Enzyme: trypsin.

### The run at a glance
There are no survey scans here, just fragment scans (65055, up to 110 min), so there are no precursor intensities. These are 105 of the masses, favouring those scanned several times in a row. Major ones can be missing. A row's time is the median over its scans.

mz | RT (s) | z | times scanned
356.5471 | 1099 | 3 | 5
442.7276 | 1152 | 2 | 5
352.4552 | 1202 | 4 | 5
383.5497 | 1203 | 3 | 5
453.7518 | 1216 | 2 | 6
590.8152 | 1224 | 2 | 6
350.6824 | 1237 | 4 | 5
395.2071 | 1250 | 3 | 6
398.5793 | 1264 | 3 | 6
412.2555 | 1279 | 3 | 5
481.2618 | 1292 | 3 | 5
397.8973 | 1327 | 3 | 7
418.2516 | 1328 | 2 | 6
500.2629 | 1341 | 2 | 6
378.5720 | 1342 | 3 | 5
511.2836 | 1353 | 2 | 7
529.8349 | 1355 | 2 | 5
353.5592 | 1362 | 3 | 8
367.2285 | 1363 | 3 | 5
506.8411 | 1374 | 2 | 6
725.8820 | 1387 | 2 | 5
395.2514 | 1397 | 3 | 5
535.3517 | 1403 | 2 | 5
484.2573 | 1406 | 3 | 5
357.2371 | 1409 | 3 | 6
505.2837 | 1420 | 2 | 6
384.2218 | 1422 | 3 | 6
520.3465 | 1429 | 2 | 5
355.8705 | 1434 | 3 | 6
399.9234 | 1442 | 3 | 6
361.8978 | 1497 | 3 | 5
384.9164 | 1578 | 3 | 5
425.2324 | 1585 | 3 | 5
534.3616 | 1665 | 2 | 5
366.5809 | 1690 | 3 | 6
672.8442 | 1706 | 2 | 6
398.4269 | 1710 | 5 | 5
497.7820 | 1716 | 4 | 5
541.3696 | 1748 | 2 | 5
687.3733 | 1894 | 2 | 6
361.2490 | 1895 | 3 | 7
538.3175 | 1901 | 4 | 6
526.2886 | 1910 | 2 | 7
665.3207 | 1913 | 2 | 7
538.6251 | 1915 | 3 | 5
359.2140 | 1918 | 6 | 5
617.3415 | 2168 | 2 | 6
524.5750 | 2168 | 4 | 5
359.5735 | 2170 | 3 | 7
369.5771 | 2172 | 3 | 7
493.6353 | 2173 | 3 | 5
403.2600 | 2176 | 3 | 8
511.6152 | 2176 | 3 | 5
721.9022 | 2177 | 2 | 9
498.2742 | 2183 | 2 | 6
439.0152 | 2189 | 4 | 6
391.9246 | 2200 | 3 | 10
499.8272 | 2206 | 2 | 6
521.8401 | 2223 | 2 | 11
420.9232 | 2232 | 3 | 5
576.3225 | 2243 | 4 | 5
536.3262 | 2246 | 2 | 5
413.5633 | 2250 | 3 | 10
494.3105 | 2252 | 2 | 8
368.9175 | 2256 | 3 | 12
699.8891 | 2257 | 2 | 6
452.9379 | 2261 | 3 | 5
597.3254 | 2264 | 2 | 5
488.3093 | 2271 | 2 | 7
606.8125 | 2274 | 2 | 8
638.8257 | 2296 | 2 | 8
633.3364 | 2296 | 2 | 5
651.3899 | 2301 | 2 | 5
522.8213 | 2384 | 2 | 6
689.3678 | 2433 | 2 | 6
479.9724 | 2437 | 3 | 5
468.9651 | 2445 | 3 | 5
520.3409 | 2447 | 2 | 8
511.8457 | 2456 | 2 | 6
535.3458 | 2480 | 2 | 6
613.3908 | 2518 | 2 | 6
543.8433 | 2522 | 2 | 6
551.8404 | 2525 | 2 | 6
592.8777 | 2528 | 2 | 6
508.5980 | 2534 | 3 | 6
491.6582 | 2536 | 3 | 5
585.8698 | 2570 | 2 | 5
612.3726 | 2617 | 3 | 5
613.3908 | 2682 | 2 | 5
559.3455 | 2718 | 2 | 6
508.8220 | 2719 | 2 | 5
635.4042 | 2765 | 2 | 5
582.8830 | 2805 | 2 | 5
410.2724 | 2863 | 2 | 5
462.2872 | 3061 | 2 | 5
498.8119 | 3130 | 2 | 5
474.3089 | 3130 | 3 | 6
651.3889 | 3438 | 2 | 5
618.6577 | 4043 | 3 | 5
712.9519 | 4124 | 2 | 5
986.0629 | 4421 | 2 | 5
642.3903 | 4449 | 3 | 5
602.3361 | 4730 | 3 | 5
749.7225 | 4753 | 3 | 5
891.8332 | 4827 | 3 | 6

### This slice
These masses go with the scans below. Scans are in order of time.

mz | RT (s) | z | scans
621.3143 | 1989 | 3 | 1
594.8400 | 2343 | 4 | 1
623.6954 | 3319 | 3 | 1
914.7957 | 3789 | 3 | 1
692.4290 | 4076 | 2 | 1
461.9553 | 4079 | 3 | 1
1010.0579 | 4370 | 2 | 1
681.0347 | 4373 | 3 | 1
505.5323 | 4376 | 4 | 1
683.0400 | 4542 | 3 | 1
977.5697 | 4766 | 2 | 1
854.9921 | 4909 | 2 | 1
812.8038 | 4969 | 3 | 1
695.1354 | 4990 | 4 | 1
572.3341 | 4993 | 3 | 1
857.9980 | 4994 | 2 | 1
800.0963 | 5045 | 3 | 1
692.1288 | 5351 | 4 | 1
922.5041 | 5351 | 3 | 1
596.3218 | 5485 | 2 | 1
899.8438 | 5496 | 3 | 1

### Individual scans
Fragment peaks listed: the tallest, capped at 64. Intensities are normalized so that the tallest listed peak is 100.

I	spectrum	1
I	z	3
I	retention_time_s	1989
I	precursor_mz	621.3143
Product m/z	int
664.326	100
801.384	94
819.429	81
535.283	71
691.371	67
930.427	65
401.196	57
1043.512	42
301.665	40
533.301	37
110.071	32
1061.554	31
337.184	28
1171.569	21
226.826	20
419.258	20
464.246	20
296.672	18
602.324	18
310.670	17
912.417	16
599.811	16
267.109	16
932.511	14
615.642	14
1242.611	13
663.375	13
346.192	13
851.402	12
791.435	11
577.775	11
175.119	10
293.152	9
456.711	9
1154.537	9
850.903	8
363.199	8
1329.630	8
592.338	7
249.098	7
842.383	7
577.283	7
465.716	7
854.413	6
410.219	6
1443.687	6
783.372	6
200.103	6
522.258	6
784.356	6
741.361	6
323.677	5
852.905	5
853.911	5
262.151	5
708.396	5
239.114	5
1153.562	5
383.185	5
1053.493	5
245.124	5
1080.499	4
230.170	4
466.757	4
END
Putative IDs:
  [+304.2071]-NNSAQLEHEATTSR (99%)
Assigned peaks:
110.071 → immonium H
175.119 → y1
200.103 → internal AQ
239.114 → internal EH-CO
245.124 → y2-NH3
249.098 → internal EH-H2O
262.151 → y2
267.109 → internal EH
363.199 → y3
401.196 → y7++
419.258 → b1
456.711 → y8-H2O++
464.246 → y4
465.716 → y8++
522.258 → y9++
533.301 → b2
535.283 → y5
577.283 → y10-H2O++
577.775 → y10-NH3++
592.338 → a3
599.811 → b8++
602.324 → b3-H2O
615.642 → prec-NH3+++
663.375 → a4
664.326 → y6
691.371 → b4
783.372 → y7-H2O
784.356 → y7-NH3
791.435 → a5
801.384 → y7
819.429 → b5
912.417 → y8-H2O
930.427 → y8
932.511 → b6
1043.512 → y9
1061.554 → b7
1153.562 → y10-H2O
1154.537 → y10-NH3
1171.569 → y10
1242.611 → y11
1329.630 → y12
1443.687 → y13

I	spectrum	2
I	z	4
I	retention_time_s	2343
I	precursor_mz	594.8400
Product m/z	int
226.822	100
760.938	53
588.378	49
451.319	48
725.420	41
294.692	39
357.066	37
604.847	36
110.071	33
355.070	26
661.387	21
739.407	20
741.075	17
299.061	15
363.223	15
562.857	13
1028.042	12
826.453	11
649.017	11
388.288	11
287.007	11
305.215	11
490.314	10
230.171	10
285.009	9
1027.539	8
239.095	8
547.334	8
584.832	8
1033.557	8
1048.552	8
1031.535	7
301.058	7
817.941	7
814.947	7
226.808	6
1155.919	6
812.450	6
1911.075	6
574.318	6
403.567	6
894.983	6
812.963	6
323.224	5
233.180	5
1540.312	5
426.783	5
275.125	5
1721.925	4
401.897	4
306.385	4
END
Putative IDs:
  [+304.2071]-NK[+304.2071]QNDLQAMHHK[+304.2071] (99%)
Assigned peaks:
110.071 → immonium H
275.125 → internal HH
294.692 → y2++
305.215 → whole tag
363.223 → y3++
451.319 → y1
490.314 → b3++
547.334 → b4++
584.832 → y7++
588.378 → y2
604.847 → b5++
661.387 → b6++
725.420 → b7++
760.938 → b8++
817.941 → b9-NH3++
826.453 → b9++
894.983 → b10++

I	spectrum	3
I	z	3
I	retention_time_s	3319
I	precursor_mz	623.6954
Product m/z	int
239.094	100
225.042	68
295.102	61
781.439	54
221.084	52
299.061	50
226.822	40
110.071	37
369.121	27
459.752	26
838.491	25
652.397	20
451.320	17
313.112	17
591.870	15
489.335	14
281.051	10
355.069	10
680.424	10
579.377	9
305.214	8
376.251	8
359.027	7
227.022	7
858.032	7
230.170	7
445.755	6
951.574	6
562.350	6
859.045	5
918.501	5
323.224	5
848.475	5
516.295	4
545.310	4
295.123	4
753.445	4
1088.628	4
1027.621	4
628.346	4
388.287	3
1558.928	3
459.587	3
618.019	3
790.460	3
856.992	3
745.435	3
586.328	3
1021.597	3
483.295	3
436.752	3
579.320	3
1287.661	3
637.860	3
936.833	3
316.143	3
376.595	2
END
Putative IDs:
  [+304.2071]-ALYEHLGTTQK[+304.2071] (99%)
Assigned peaks:
110.071 → immonium H
305.214 → whole tag
376.251 → b1
451.320 → y1
459.752 → b5++
489.335 → b2
516.295 → b6++
562.350 → y2-NH3
579.377 → y2
586.328 → b8-H2O++
618.019 → prec-NH3+++
652.397 → b3
680.424 → y3
753.445 → a4
781.439 → b4
838.491 → y5
918.501 → b5
951.574 → y6
1088.628 → y7

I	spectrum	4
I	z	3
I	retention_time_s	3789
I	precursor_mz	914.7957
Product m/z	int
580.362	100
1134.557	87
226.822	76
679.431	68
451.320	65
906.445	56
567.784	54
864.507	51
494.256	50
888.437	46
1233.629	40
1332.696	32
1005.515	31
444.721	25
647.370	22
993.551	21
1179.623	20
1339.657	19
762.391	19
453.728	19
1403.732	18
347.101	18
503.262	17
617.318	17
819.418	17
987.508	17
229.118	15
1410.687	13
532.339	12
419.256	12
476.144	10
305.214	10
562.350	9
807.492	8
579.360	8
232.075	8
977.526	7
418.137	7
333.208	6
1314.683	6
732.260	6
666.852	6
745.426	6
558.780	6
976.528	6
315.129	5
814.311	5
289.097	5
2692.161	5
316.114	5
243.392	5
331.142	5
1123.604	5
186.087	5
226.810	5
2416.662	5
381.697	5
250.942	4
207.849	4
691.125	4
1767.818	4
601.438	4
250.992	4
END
Putative IDs:
  [+304.2071]-NLDDGSVEVVAC[+57.0215]GEEGQVEK[+304.2071] (99%)
Assigned peaks:
186.087 → internal GQ
229.118 → internal LD
232.075 → internal AC[+57.0215]
289.097 → internal AC[+57.0215]G
305.214 → whole tag
315.129 → internal EGQ
316.114 → internal GEE
331.142 → internal VAC[+57.0215]
347.101 → internal C[+57.0215]GE
418.137 → internal AC[+57.0215]GE
419.256 → b1
451.320 → y1
476.144 → internal C[+57.0215]GEE
532.339 → b2
562.350 → y2-H2O
580.362 → y2
647.370 → b3
679.431 → y3
762.391 → b4
807.492 → y4
819.418 → b5
864.507 → y5
888.437 → b6-H2O
906.445 → b6
976.528 → y6-NH3
977.526 → a7
987.508 → b7-H2O
993.551 → y6
1005.515 → b7
1134.557 → b8
1179.623 → y8
1233.629 → b9
1314.683 → b10-H2O
1332.696 → b10
1339.657 → y9
1403.732 → b11
1410.687 → y10

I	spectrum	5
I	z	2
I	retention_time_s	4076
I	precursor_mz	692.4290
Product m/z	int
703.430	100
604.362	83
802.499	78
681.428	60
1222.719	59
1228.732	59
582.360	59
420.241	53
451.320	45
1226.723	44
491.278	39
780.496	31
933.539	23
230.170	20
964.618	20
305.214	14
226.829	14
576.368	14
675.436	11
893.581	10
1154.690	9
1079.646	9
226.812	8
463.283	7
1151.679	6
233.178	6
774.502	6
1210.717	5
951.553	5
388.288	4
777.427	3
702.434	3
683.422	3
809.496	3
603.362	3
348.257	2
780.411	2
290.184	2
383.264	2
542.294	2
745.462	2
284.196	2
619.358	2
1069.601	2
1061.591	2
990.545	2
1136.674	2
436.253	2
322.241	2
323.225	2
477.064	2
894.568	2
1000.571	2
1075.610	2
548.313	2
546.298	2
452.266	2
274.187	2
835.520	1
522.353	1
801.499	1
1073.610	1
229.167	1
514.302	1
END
Putative IDs:
  [+304.2071]-DALVVMK[+304.2071] (99%)
Assigned peaks:
284.196 → internal ALV
305.214 → whole tag
383.264 → internal ALVV
420.241 → b1
451.320 → y1
463.283 → a2
491.278 → b2
576.368 → a3
582.360 → y2
604.362 → b3
675.436 → a4
681.428 → y3
683.422 → prec-H2O++
703.430 → b4
774.502 → a5
780.496 → y4
802.499 → b5
893.581 → y5
933.539 → b6
964.618 → y6

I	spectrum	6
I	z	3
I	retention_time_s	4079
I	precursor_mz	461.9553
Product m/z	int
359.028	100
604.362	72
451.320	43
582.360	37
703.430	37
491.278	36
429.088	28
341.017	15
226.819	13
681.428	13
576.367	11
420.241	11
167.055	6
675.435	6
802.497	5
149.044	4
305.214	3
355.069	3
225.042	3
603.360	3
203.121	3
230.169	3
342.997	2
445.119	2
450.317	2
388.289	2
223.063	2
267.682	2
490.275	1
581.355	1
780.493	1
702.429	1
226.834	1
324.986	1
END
The same neutral mass as scan 5, at another charge and at about the same time. Shared peaks include scan 5's b2, b3, b4, b5, y1, y2, y3 and y4.
Putative IDs:
  [+304.2071]-DALVVMK[+304.2071] (99%)
Assigned peaks:
305.214 → whole tag
420.241 → b1
451.320 → y1
491.278 → b2
576.367 → a3
582.360 → y2
604.362 → b3
675.435 → a4
681.428 → y3
703.430 → b4
780.493 → y4
802.497 → b5

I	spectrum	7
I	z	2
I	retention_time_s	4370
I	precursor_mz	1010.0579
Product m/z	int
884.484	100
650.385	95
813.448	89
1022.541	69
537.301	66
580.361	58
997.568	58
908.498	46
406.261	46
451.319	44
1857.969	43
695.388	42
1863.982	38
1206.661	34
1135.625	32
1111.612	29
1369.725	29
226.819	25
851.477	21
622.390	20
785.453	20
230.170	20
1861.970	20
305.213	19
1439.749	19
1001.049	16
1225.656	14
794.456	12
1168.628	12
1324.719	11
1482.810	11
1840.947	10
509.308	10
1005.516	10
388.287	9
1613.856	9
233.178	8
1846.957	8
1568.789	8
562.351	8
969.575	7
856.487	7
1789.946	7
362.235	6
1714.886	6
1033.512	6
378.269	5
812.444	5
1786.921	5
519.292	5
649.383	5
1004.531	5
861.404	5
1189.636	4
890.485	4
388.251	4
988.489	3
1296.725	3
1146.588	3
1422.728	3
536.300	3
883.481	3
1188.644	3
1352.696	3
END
Putative IDs:
  [+304.2071]-TMLYAINGGVDEK[+304.2071] (99%)
Assigned peaks:
305.213 → whole tag
378.269 → a1
406.261 → b1
451.319 → y1
509.308 → a2
519.292 → b2-H2O
537.301 → b2
562.351 → y2-H2O
580.361 → y2
622.390 → a3
650.385 → b3
695.388 → y3
785.453 → a4
794.456 → y4
813.448 → b4
851.477 → y5
856.487 → a5
884.484 → b5
890.485 → y6-H2O
908.498 → y6
969.575 → a6
997.568 → b6
1001.049 → prec-H2O++
1004.531 → y7-H2O
1005.516 → y7-NH3
1022.541 → y7
1111.612 → b7
1135.625 → y8
1168.628 → b8
1188.644 → y9-H2O
1189.636 → y9-NH3
1206.661 → y9
1225.656 → b9
1296.725 → a10
1324.719 → b10
1352.696 → y10-NH3
1369.725 → y10
1422.728 → b11-NH3
1439.749 → b11
1482.810 → y11
1568.789 → b12
1613.856 → y12

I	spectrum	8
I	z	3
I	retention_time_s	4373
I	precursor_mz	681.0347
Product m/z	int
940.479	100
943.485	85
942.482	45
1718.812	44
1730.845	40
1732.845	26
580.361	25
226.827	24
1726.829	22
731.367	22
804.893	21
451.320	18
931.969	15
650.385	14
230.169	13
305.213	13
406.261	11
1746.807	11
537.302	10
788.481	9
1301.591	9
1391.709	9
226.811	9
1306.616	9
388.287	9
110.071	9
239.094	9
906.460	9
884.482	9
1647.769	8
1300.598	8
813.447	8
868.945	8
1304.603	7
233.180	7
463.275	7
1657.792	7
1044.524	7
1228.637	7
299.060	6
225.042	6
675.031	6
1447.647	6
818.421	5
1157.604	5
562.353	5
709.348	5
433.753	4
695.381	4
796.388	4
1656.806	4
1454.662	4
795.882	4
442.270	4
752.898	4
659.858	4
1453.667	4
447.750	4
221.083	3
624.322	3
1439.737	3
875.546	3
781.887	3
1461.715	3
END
Relative to scan 7, the neutral mass is about 21.98 Da heavier. Recurring here: scan 7's b1, b2, b3, b4, b5, y1 and y2. Moved by the same mass: scan 7's b11 to 1461.715, y7 to 1044.524, y8 to 1157.604, y9 to 1228.637, y10 to 1391.709.
Putative IDs:
  [+304.2071]-TMLYAINGGVDEK[+304.2071], carrying a sodium ion in place of a proton (+21.982 Da) at an undetermined site (90%)
Assigned peaks:
305.213 → whole tag
406.261 → b1
451.320 → y1
537.302 → b2
562.353 → y2-H2O
580.361 → y2
650.385 → b3
675.031 → prec-H2O+++
752.898 → y11++
813.447 → b4
818.421 → y12++
884.482 → b5
1044.524 → y7
1157.604 → y8
1228.637 → y9
1391.709 → y10
1461.715 → b11

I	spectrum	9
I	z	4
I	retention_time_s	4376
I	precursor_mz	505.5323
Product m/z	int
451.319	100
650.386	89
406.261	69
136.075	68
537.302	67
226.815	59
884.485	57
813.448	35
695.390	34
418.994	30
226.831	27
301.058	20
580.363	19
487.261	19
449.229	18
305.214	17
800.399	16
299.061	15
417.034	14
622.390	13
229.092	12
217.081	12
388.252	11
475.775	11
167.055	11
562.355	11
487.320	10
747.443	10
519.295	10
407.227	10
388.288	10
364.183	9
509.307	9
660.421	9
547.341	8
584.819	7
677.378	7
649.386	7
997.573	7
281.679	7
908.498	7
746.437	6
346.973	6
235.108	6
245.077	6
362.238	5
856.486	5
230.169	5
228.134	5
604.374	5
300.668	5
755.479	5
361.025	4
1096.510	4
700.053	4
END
The same neutral mass as scan 7, in a different charge state and at about the same time. The peaks in common include that scan's b3, b4, b5, b6, y1, y2, y3 and y6.
Putative IDs:
  [+304.2071]-TMLYAINGGVDEK[+304.2071] (99%)
Assigned peaks:
136.075 → immonium Y
217.081 → internal DE-CO
228.134 → internal IN
229.092 → internal NGG
235.108 → internal YA
245.077 → internal DE
281.679 → y2-H2O++
305.214 → whole tag
406.261 → b1
451.319 → y1
509.307 → a2
519.295 → b2-H2O
537.302 → b2
562.355 → y2-H2O
580.363 → y2
622.390 → a3
650.386 → b3
677.378 → y3-H2O
695.390 → y3
813.448 → b4
856.486 → a5
884.485 → b5
908.498 → y6
997.573 → b6

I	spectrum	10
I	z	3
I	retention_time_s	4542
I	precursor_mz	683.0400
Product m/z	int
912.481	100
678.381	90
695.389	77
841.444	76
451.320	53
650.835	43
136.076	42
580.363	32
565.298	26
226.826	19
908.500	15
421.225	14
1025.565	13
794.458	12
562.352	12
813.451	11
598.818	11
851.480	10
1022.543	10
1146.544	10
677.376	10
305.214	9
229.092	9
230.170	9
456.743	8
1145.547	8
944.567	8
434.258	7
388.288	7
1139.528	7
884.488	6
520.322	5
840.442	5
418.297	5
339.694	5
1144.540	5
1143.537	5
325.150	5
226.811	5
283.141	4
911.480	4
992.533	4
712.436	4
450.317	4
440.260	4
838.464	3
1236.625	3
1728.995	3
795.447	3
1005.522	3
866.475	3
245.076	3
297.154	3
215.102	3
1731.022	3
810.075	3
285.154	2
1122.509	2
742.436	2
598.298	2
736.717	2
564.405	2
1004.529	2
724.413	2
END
Compared with scan 7, the neutral mass is about 28.00 Da heavier. Shared peaks include scan 7's y1, y2, y3, y4, y5, y6 and y7. Moved by the same mass: that scan's b1 to 434.258, b2 to 565.298, b3 to 678.381, b4 to 841.444, b5 to 912.481.
Putative IDs:
  [+304.2071]-T[+27.9949]MLYAINGGVDEK[+304.2071] (90%)
Assigned peaks:
136.076 → immonium Y
215.102 → internal VD
229.092 → internal NGG
245.076 → internal DE
285.154 → internal ING
305.214 → whole tag
434.258 → b1
451.320 → y1
562.352 → y2-H2O
565.298 → b2
580.363 → y2
677.376 → y3-H2O
678.381 → b3
695.389 → y3
794.458 → y4
813.451 → a4
841.444 → b4
851.480 → y5
884.488 → a5
908.500 → y6
912.481 → b5
1004.529 → y7-H2O
1005.522 → y7-NH3
1022.543 → y7
1025.565 → b6
1236.625 → b9-NH3

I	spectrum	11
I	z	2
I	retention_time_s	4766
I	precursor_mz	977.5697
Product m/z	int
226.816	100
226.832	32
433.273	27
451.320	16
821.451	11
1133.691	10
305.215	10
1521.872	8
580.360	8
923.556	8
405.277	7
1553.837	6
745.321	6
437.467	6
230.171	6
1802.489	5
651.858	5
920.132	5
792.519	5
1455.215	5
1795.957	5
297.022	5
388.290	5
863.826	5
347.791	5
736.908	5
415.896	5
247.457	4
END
Putative IDs:
  [+304.2071]-QPQYPIMLVEK[+304.2071] (99%)
Assigned peaks:
305.215 → whole tag
405.277 → a1
433.273 → b1
451.320 → y1
580.360 → y2
792.519 → y4
821.451 → b4
923.556 → y5
1133.691 → y7
1521.872 → y10

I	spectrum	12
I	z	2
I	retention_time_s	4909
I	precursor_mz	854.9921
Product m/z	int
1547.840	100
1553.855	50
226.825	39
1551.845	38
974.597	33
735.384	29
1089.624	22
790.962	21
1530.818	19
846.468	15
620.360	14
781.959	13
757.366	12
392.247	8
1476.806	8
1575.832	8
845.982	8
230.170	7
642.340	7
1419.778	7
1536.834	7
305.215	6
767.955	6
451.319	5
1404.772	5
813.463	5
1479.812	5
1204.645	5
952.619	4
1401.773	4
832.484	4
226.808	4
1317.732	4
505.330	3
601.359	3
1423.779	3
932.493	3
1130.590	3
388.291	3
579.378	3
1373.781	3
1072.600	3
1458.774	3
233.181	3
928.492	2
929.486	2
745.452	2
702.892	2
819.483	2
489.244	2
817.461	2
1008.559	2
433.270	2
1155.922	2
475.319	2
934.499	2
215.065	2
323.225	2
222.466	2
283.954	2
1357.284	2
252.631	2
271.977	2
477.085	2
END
Putative IDs:
  [+304.2071]-SLDDFLIK[+304.2071]Q + a sodium ion in place of a proton (+21.982 Da) (site open) (90%)
Assigned peaks:
305.215 → whole tag
392.247 → b1
505.330 → b2
579.378 → y2
620.360 → b3
757.366 → b4
781.959 → b8++
845.982 → prec-H2O++
846.468 → prec-NH3++
952.619 → y5
1072.600 → y6-NH3
1089.624 → y6
1130.590 → b7
1204.645 → y7
1317.732 → y8

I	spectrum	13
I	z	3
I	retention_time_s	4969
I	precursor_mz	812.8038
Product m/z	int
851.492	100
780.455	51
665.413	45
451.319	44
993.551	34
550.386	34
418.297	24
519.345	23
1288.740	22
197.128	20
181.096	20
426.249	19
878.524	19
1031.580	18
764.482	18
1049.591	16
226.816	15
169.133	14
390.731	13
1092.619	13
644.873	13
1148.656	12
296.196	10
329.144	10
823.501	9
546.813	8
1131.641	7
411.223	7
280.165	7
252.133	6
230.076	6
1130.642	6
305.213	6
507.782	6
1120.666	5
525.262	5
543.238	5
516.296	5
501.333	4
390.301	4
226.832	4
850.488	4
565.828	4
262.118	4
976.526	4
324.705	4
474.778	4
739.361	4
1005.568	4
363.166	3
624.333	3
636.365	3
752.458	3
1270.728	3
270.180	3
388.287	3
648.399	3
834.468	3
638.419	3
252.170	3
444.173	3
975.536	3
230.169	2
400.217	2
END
Putative IDs:
  [+304.2071]-ITFNAPTVPVVN[+0.9840]NVDVK[+304.2071] (95%)
Assigned peaks:
169.133 → internal VP-CO
197.128 → internal VP
230.076 → internal N[+0.9840]N
262.118 → internal FN
296.196 → internal VPV
305.213 → whole tag
329.144 → internal VN[+0.9840]N
363.166 → internal TFN
390.301 → a1
411.223 → internal PVVN[+0.9840]
418.297 → b1
444.173 → internal N[+0.9840]NVD
451.319 → y1
501.333 → b2-H2O
519.345 → b2
525.262 → internal PVVN[+0.9840]N
546.813 → y7++
550.386 → y2
624.333 → internal PVVN[+0.9840]NV
636.365 → y9-NH3++
638.419 → a3
644.873 → y9++
648.399 → b3-H2O
665.413 → y3
752.458 → a4
764.482 → y4
780.455 → b4
823.501 → a5
834.468 → b5-NH3
851.492 → b5
878.524 → y5
975.536 → y6-H2O
976.526 → y6-NH3
993.551 → y6
1031.580 → b7-H2O
1049.591 → b7
1092.619 → y7
1120.666 → a8
1130.642 → b8-H2O
1131.641 → b8-NH3
1148.656 → b8
1270.728 → y9-H2O
1288.740 → y9

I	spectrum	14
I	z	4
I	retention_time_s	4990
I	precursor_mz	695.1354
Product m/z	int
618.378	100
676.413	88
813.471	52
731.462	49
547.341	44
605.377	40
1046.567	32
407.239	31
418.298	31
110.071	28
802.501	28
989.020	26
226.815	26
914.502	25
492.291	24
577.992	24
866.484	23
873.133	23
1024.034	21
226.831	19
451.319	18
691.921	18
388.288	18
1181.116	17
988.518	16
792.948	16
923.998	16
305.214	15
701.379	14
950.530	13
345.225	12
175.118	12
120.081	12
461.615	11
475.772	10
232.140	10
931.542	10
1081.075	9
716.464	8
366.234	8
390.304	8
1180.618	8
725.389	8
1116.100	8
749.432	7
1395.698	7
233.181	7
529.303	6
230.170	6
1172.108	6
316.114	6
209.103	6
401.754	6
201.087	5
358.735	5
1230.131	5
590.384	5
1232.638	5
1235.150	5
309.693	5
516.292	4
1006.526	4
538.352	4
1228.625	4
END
Putative IDs:
  [+304.2071]-IEALAEDFSDK[+304.2071]HHALFLGR (99%)
Assigned peaks:
110.071 → immonium H
120.081 → immonium F
175.118 → y1
201.087 → internal EA
209.103 → internal HA
232.140 → y2
305.214 → whole tag
316.114 → internal AED
345.225 → y3
390.304 → a1
407.239 → y7++
418.298 → b1
461.615 → y9+++
475.772 → y8++
492.291 → y4
547.341 → b2
577.992 → y12+++
590.384 → a3
605.377 → y5
618.378 → b3
676.413 → y6
691.921 → y9++
701.379 → b13+++
731.462 → b4
749.432 → y10++
792.948 → y11++
802.501 → b5
813.471 → y7
866.484 → y12++
914.502 → b11++
923.998 → y13++
931.542 → b6
950.530 → y8
988.518 → y14++
989.020 → y14++ iso1
1024.034 → y15++
1046.567 → b7
1116.100 → y17++
1172.108 → y18-NH3++
1180.618 → y18++
1181.116 → y18++ iso1
1395.698 → b10

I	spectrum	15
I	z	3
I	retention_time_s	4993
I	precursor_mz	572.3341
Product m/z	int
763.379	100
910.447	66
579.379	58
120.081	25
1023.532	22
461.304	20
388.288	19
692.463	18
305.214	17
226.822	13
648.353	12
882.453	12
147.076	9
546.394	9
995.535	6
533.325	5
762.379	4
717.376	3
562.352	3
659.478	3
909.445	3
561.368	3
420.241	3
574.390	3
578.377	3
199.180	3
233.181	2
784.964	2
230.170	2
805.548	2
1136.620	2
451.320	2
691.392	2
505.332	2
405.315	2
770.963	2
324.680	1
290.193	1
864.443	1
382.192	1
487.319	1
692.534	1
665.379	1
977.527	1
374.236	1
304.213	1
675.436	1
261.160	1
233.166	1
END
Compared with scan 12, the neutral mass is about 6.01 Da heavier. Recurring here: that scan's y2. Moved by the same mass, divided by the ion's charge: that scan's b4 to 763.379, b7 to 1136.620, b8++ to 784.964.
Putative IDs:
  [+304.2071]-S[+27.9949]LDDFLIK[+304.2071]Q (90%)
Assigned peaks:
120.081 → immonium F
147.076 → y1
233.166 → internal FL-CO
261.160 → internal FL
290.193 → y2++
305.214 → whole tag
420.241 → b1
505.332 → a2
533.325 → b2
546.394 → internal IK[+304.2071]
561.368 → y2-H2O
562.352 → y2-NH3
579.379 → y2
648.353 → b3
659.478 → internal LIK[+304.2071]
675.436 → y3-NH3
692.463 → y3
763.379 → b4
784.964 → b8++
805.548 → y4
882.453 → a5
910.447 → b5
995.535 → a6
1023.532 → b6
1136.620 → b7

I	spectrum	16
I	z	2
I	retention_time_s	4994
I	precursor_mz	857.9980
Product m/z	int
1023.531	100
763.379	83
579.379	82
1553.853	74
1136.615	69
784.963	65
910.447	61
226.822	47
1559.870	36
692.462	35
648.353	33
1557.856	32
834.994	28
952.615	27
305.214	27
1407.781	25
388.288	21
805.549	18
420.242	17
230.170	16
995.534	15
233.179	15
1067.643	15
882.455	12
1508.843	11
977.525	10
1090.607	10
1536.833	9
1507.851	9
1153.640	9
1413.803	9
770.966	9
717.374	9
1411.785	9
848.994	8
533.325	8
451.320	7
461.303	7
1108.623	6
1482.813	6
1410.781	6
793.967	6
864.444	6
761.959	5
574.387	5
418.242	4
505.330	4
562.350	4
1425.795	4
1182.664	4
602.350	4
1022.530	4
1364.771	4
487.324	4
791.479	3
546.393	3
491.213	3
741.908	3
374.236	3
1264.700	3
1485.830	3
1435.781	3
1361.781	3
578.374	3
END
Same neutral mass as scan 15, in a different charge state and at about the same time. The peaks in common include scan 15's b4, b5, b6, b7, b8++, y2, y3 and y4.
Putative IDs:
  [+304.2071]-S[+27.9949]LDDFLIK[+304.2071]Q (90%)
Assigned peaks:
305.214 → whole tag
420.242 → b1
491.213 → internal LDDF
505.330 → a2
533.325 → b2
546.393 → internal IK[+304.2071]
562.350 → y2-NH3
579.379 → y2
648.353 → b3
692.462 → y3
763.379 → b4
784.963 → b8++
805.549 → y4
848.994 → prec-H2O++
882.455 → a5
910.447 → b5
952.615 → y5
995.534 → a6
1023.531 → b6
1067.643 → y6
1108.623 → a7
1136.615 → b7
1182.664 → y7

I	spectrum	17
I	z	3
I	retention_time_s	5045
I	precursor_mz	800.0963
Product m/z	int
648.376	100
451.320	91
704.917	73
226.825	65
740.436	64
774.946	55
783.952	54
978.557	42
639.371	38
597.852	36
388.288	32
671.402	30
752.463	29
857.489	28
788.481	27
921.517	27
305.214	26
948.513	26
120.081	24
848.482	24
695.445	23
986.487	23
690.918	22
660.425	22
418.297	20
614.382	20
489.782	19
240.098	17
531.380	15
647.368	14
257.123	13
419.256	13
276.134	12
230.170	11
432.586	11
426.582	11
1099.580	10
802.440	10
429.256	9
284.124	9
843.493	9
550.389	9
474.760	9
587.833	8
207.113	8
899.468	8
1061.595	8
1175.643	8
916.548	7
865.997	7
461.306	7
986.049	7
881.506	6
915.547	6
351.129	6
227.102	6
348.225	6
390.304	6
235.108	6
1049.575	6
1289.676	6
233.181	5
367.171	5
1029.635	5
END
Putative IDs:
  [+304.2071]-ILEQC[+57.0215]LNNMPEGPFK[+304.2071] (99%)
Assigned peaks:
120.081 → immonium F
284.124 → internal PEG
305.214 → whole tag
348.225 → y3++
390.304 → a1
418.297 → b1
451.320 → y1
489.782 → y6++
531.380 → b2
660.425 → b3
695.445 → y3
752.463 → y4
788.481 → b4
881.506 → y5
948.513 → b5
978.557 → y6
1061.595 → b6
1175.643 → b7
1289.676 → b8

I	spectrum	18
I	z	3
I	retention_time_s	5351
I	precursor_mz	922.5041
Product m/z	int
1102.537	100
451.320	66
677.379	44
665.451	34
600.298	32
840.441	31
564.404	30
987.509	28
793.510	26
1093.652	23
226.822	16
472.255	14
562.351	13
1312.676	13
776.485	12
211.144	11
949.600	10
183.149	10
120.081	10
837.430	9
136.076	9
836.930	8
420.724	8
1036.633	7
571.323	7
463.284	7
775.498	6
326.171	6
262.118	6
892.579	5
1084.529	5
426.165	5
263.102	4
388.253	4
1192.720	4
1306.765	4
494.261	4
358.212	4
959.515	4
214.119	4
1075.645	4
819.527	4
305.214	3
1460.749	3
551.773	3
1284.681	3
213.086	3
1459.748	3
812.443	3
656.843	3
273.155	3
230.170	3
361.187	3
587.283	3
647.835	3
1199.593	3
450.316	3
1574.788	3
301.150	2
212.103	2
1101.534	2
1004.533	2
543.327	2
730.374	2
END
Putative IDs:
  [+304.2071]-GTVDYFDPLFNVGSGVQTIK[+304.2071] (99%)
Assigned peaks:
120.081 → immonium F
136.076 → immonium Y
183.149 → internal PL-CO
211.144 → internal PL
213.086 → internal DP
214.119 → internal NV
262.118 → internal FN
263.102 → internal FD
301.150 → internal VGSG
305.214 → whole tag
326.171 → internal DPL
358.212 → internal PLF
361.187 → internal FNV
388.253 → y4-H2O++
426.165 → internal DYF
451.320 → y1
463.284 → b2
472.255 → internal PLFN
562.351 → b3
564.404 → y2
571.323 → internal PLFNV
665.451 → y3
677.379 → b4
775.498 → y4-H2O
776.485 → y4-NH3
793.510 → y4
812.443 → a5
840.441 → b5
892.579 → y5
949.600 → y6
959.515 → a6
987.509 → b6
1036.633 → y7
1075.645 → y8-H2O
1084.529 → b7-H2O
1093.652 → y8
1102.537 → b7
1192.720 → y9
1199.593 → b8
1284.681 → a9
1306.765 → y10
1312.676 → b9
1459.748 → b10
1460.749 → b10 iso1

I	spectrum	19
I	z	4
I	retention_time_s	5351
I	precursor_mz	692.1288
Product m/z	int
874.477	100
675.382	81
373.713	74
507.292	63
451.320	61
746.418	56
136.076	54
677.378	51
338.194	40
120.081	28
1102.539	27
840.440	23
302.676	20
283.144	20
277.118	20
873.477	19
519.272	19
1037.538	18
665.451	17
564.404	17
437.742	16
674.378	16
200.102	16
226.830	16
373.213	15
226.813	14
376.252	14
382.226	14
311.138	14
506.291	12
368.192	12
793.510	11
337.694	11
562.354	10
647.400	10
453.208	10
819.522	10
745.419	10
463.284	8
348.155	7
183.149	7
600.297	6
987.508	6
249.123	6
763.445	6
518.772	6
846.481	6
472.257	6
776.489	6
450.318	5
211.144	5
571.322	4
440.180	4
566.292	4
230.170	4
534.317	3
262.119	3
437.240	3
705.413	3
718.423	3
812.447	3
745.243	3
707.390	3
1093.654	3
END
Same neutral mass as scan 18, at another charge and at about the same time. Shared peaks include that scan's b5, b6, b7, y1, y2, y3, y4 and y8.
Putative IDs:
  [+304.2071]-GTVDYFDPLFNVGSGVQTIK[+304.2071] (99%)
Assigned peaks:
120.081 → immonium F
136.076 → immonium Y
451.320 → y1
463.284 → b2
472.257 → internal PLFN
562.354 → b3
564.404 → y2
571.322 → internal PLFNV
665.451 → y3
677.378 → b4
776.489 → y4-NH3
793.510 → y4
812.447 → a5
840.440 → b5
987.508 → b6
1093.654 → y8
1102.539 → b7

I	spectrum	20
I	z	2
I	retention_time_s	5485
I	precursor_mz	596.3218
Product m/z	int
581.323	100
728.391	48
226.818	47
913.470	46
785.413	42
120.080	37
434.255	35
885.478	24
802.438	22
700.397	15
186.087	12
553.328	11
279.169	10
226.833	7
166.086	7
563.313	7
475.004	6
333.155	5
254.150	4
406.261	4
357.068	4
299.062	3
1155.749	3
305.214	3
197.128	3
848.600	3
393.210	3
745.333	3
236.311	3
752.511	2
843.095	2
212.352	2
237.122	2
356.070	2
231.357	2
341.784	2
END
Putative IDs:
  [+304.2071]-EFFGQIF (99%)
Assigned peaks:
120.080 → immonium F
166.086 → y1
186.087 → internal GQ
279.169 → y2
305.214 → whole tag
333.155 → internal FGQ
406.261 → a1
434.255 → b1
553.328 → a2
563.313 → b2-H2O
581.323 → b2
700.397 → a3
728.391 → b3
785.413 → b4
885.478 → a5
913.470 → b5

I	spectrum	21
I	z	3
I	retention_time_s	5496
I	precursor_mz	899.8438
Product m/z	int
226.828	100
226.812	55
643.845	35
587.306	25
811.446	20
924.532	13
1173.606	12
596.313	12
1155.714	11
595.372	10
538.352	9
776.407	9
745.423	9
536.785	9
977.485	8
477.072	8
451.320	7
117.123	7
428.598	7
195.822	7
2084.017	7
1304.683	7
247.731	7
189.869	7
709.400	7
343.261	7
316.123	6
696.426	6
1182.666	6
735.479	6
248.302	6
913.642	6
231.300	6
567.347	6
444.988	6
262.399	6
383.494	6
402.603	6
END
Putative IDs:
  [+304.2071]-NVEEGGSLTIIATALIDTGSK[+304.2071] (90%)
Assigned peaks:
451.320 → y1
538.352 → y2
595.372 → y3
696.426 → y4
776.407 → b4
811.446 → y5
924.532 → y6
977.485 → b7
1173.606 → b9-H2O

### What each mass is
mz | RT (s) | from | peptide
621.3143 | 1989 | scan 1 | [+304.2071]-NNSAQLEHEATTSR
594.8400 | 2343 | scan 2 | [+304.2071]-NK[+304.2071]QNDLQAMHHK[+304.2071]
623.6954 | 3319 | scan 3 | [+304.2071]-ALYEHLGTTQK[+304.2071]
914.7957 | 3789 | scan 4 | [+304.2071]-NLDDGSVEVVAC[+57.0215]GEEGQVEK[+304.2071]
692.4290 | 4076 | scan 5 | [+304.2071]-DALVVMK[+304.2071]
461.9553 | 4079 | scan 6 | [+304.2071]-DALVVMK[+304.2071]
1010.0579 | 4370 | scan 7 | [+304.2071]-TMLYAINGGVDEK[+304.2071]
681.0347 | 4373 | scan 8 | [+304.2071]-TMLYAINGGVDEK[+304.2071] and a sodium ion in place of a proton (+21.982 Da), position not fixed by the fragments
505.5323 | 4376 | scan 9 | [+304.2071]-TMLYAINGGVDEK[+304.2071]
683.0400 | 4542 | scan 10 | [+304.2071]-T[+27.9949]MLYAINGGVDEK[+304.2071]
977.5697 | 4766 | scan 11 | [+304.2071]-QPQYPIMLVEK[+304.2071]
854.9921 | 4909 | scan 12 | [+304.2071]-SLDDFLIK[+304.2071]Q plus a sodium ion in place of a proton (+21.982 Da), site not determined
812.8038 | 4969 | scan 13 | [+304.2071]-ITFNAPTVPVVN[+0.9840]NVDVK[+304.2071]
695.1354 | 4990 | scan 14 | [+304.2071]-IEALAEDFSDK[+304.2071]HHALFLGR
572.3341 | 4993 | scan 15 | [+304.2071]-S[+27.9949]LDDFLIK[+304.2071]Q
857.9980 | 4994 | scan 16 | [+304.2071]-S[+27.9949]LDDFLIK[+304.2071]Q
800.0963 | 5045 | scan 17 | [+304.2071]-ILEQC[+57.0215]LNNMPEGPFK[+304.2071]
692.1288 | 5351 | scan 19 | [+304.2071]-GTVDYFDPLFNVGSGVQTIK[+304.2071]
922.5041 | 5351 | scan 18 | [+304.2071]-GTVDYFDPLFNVGSGVQTIK[+304.2071]
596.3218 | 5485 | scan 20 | [+304.2071]-EFFGQIF
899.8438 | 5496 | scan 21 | [+304.2071]-NVEEGGSLTIIATALIDTGSK[+304.2071]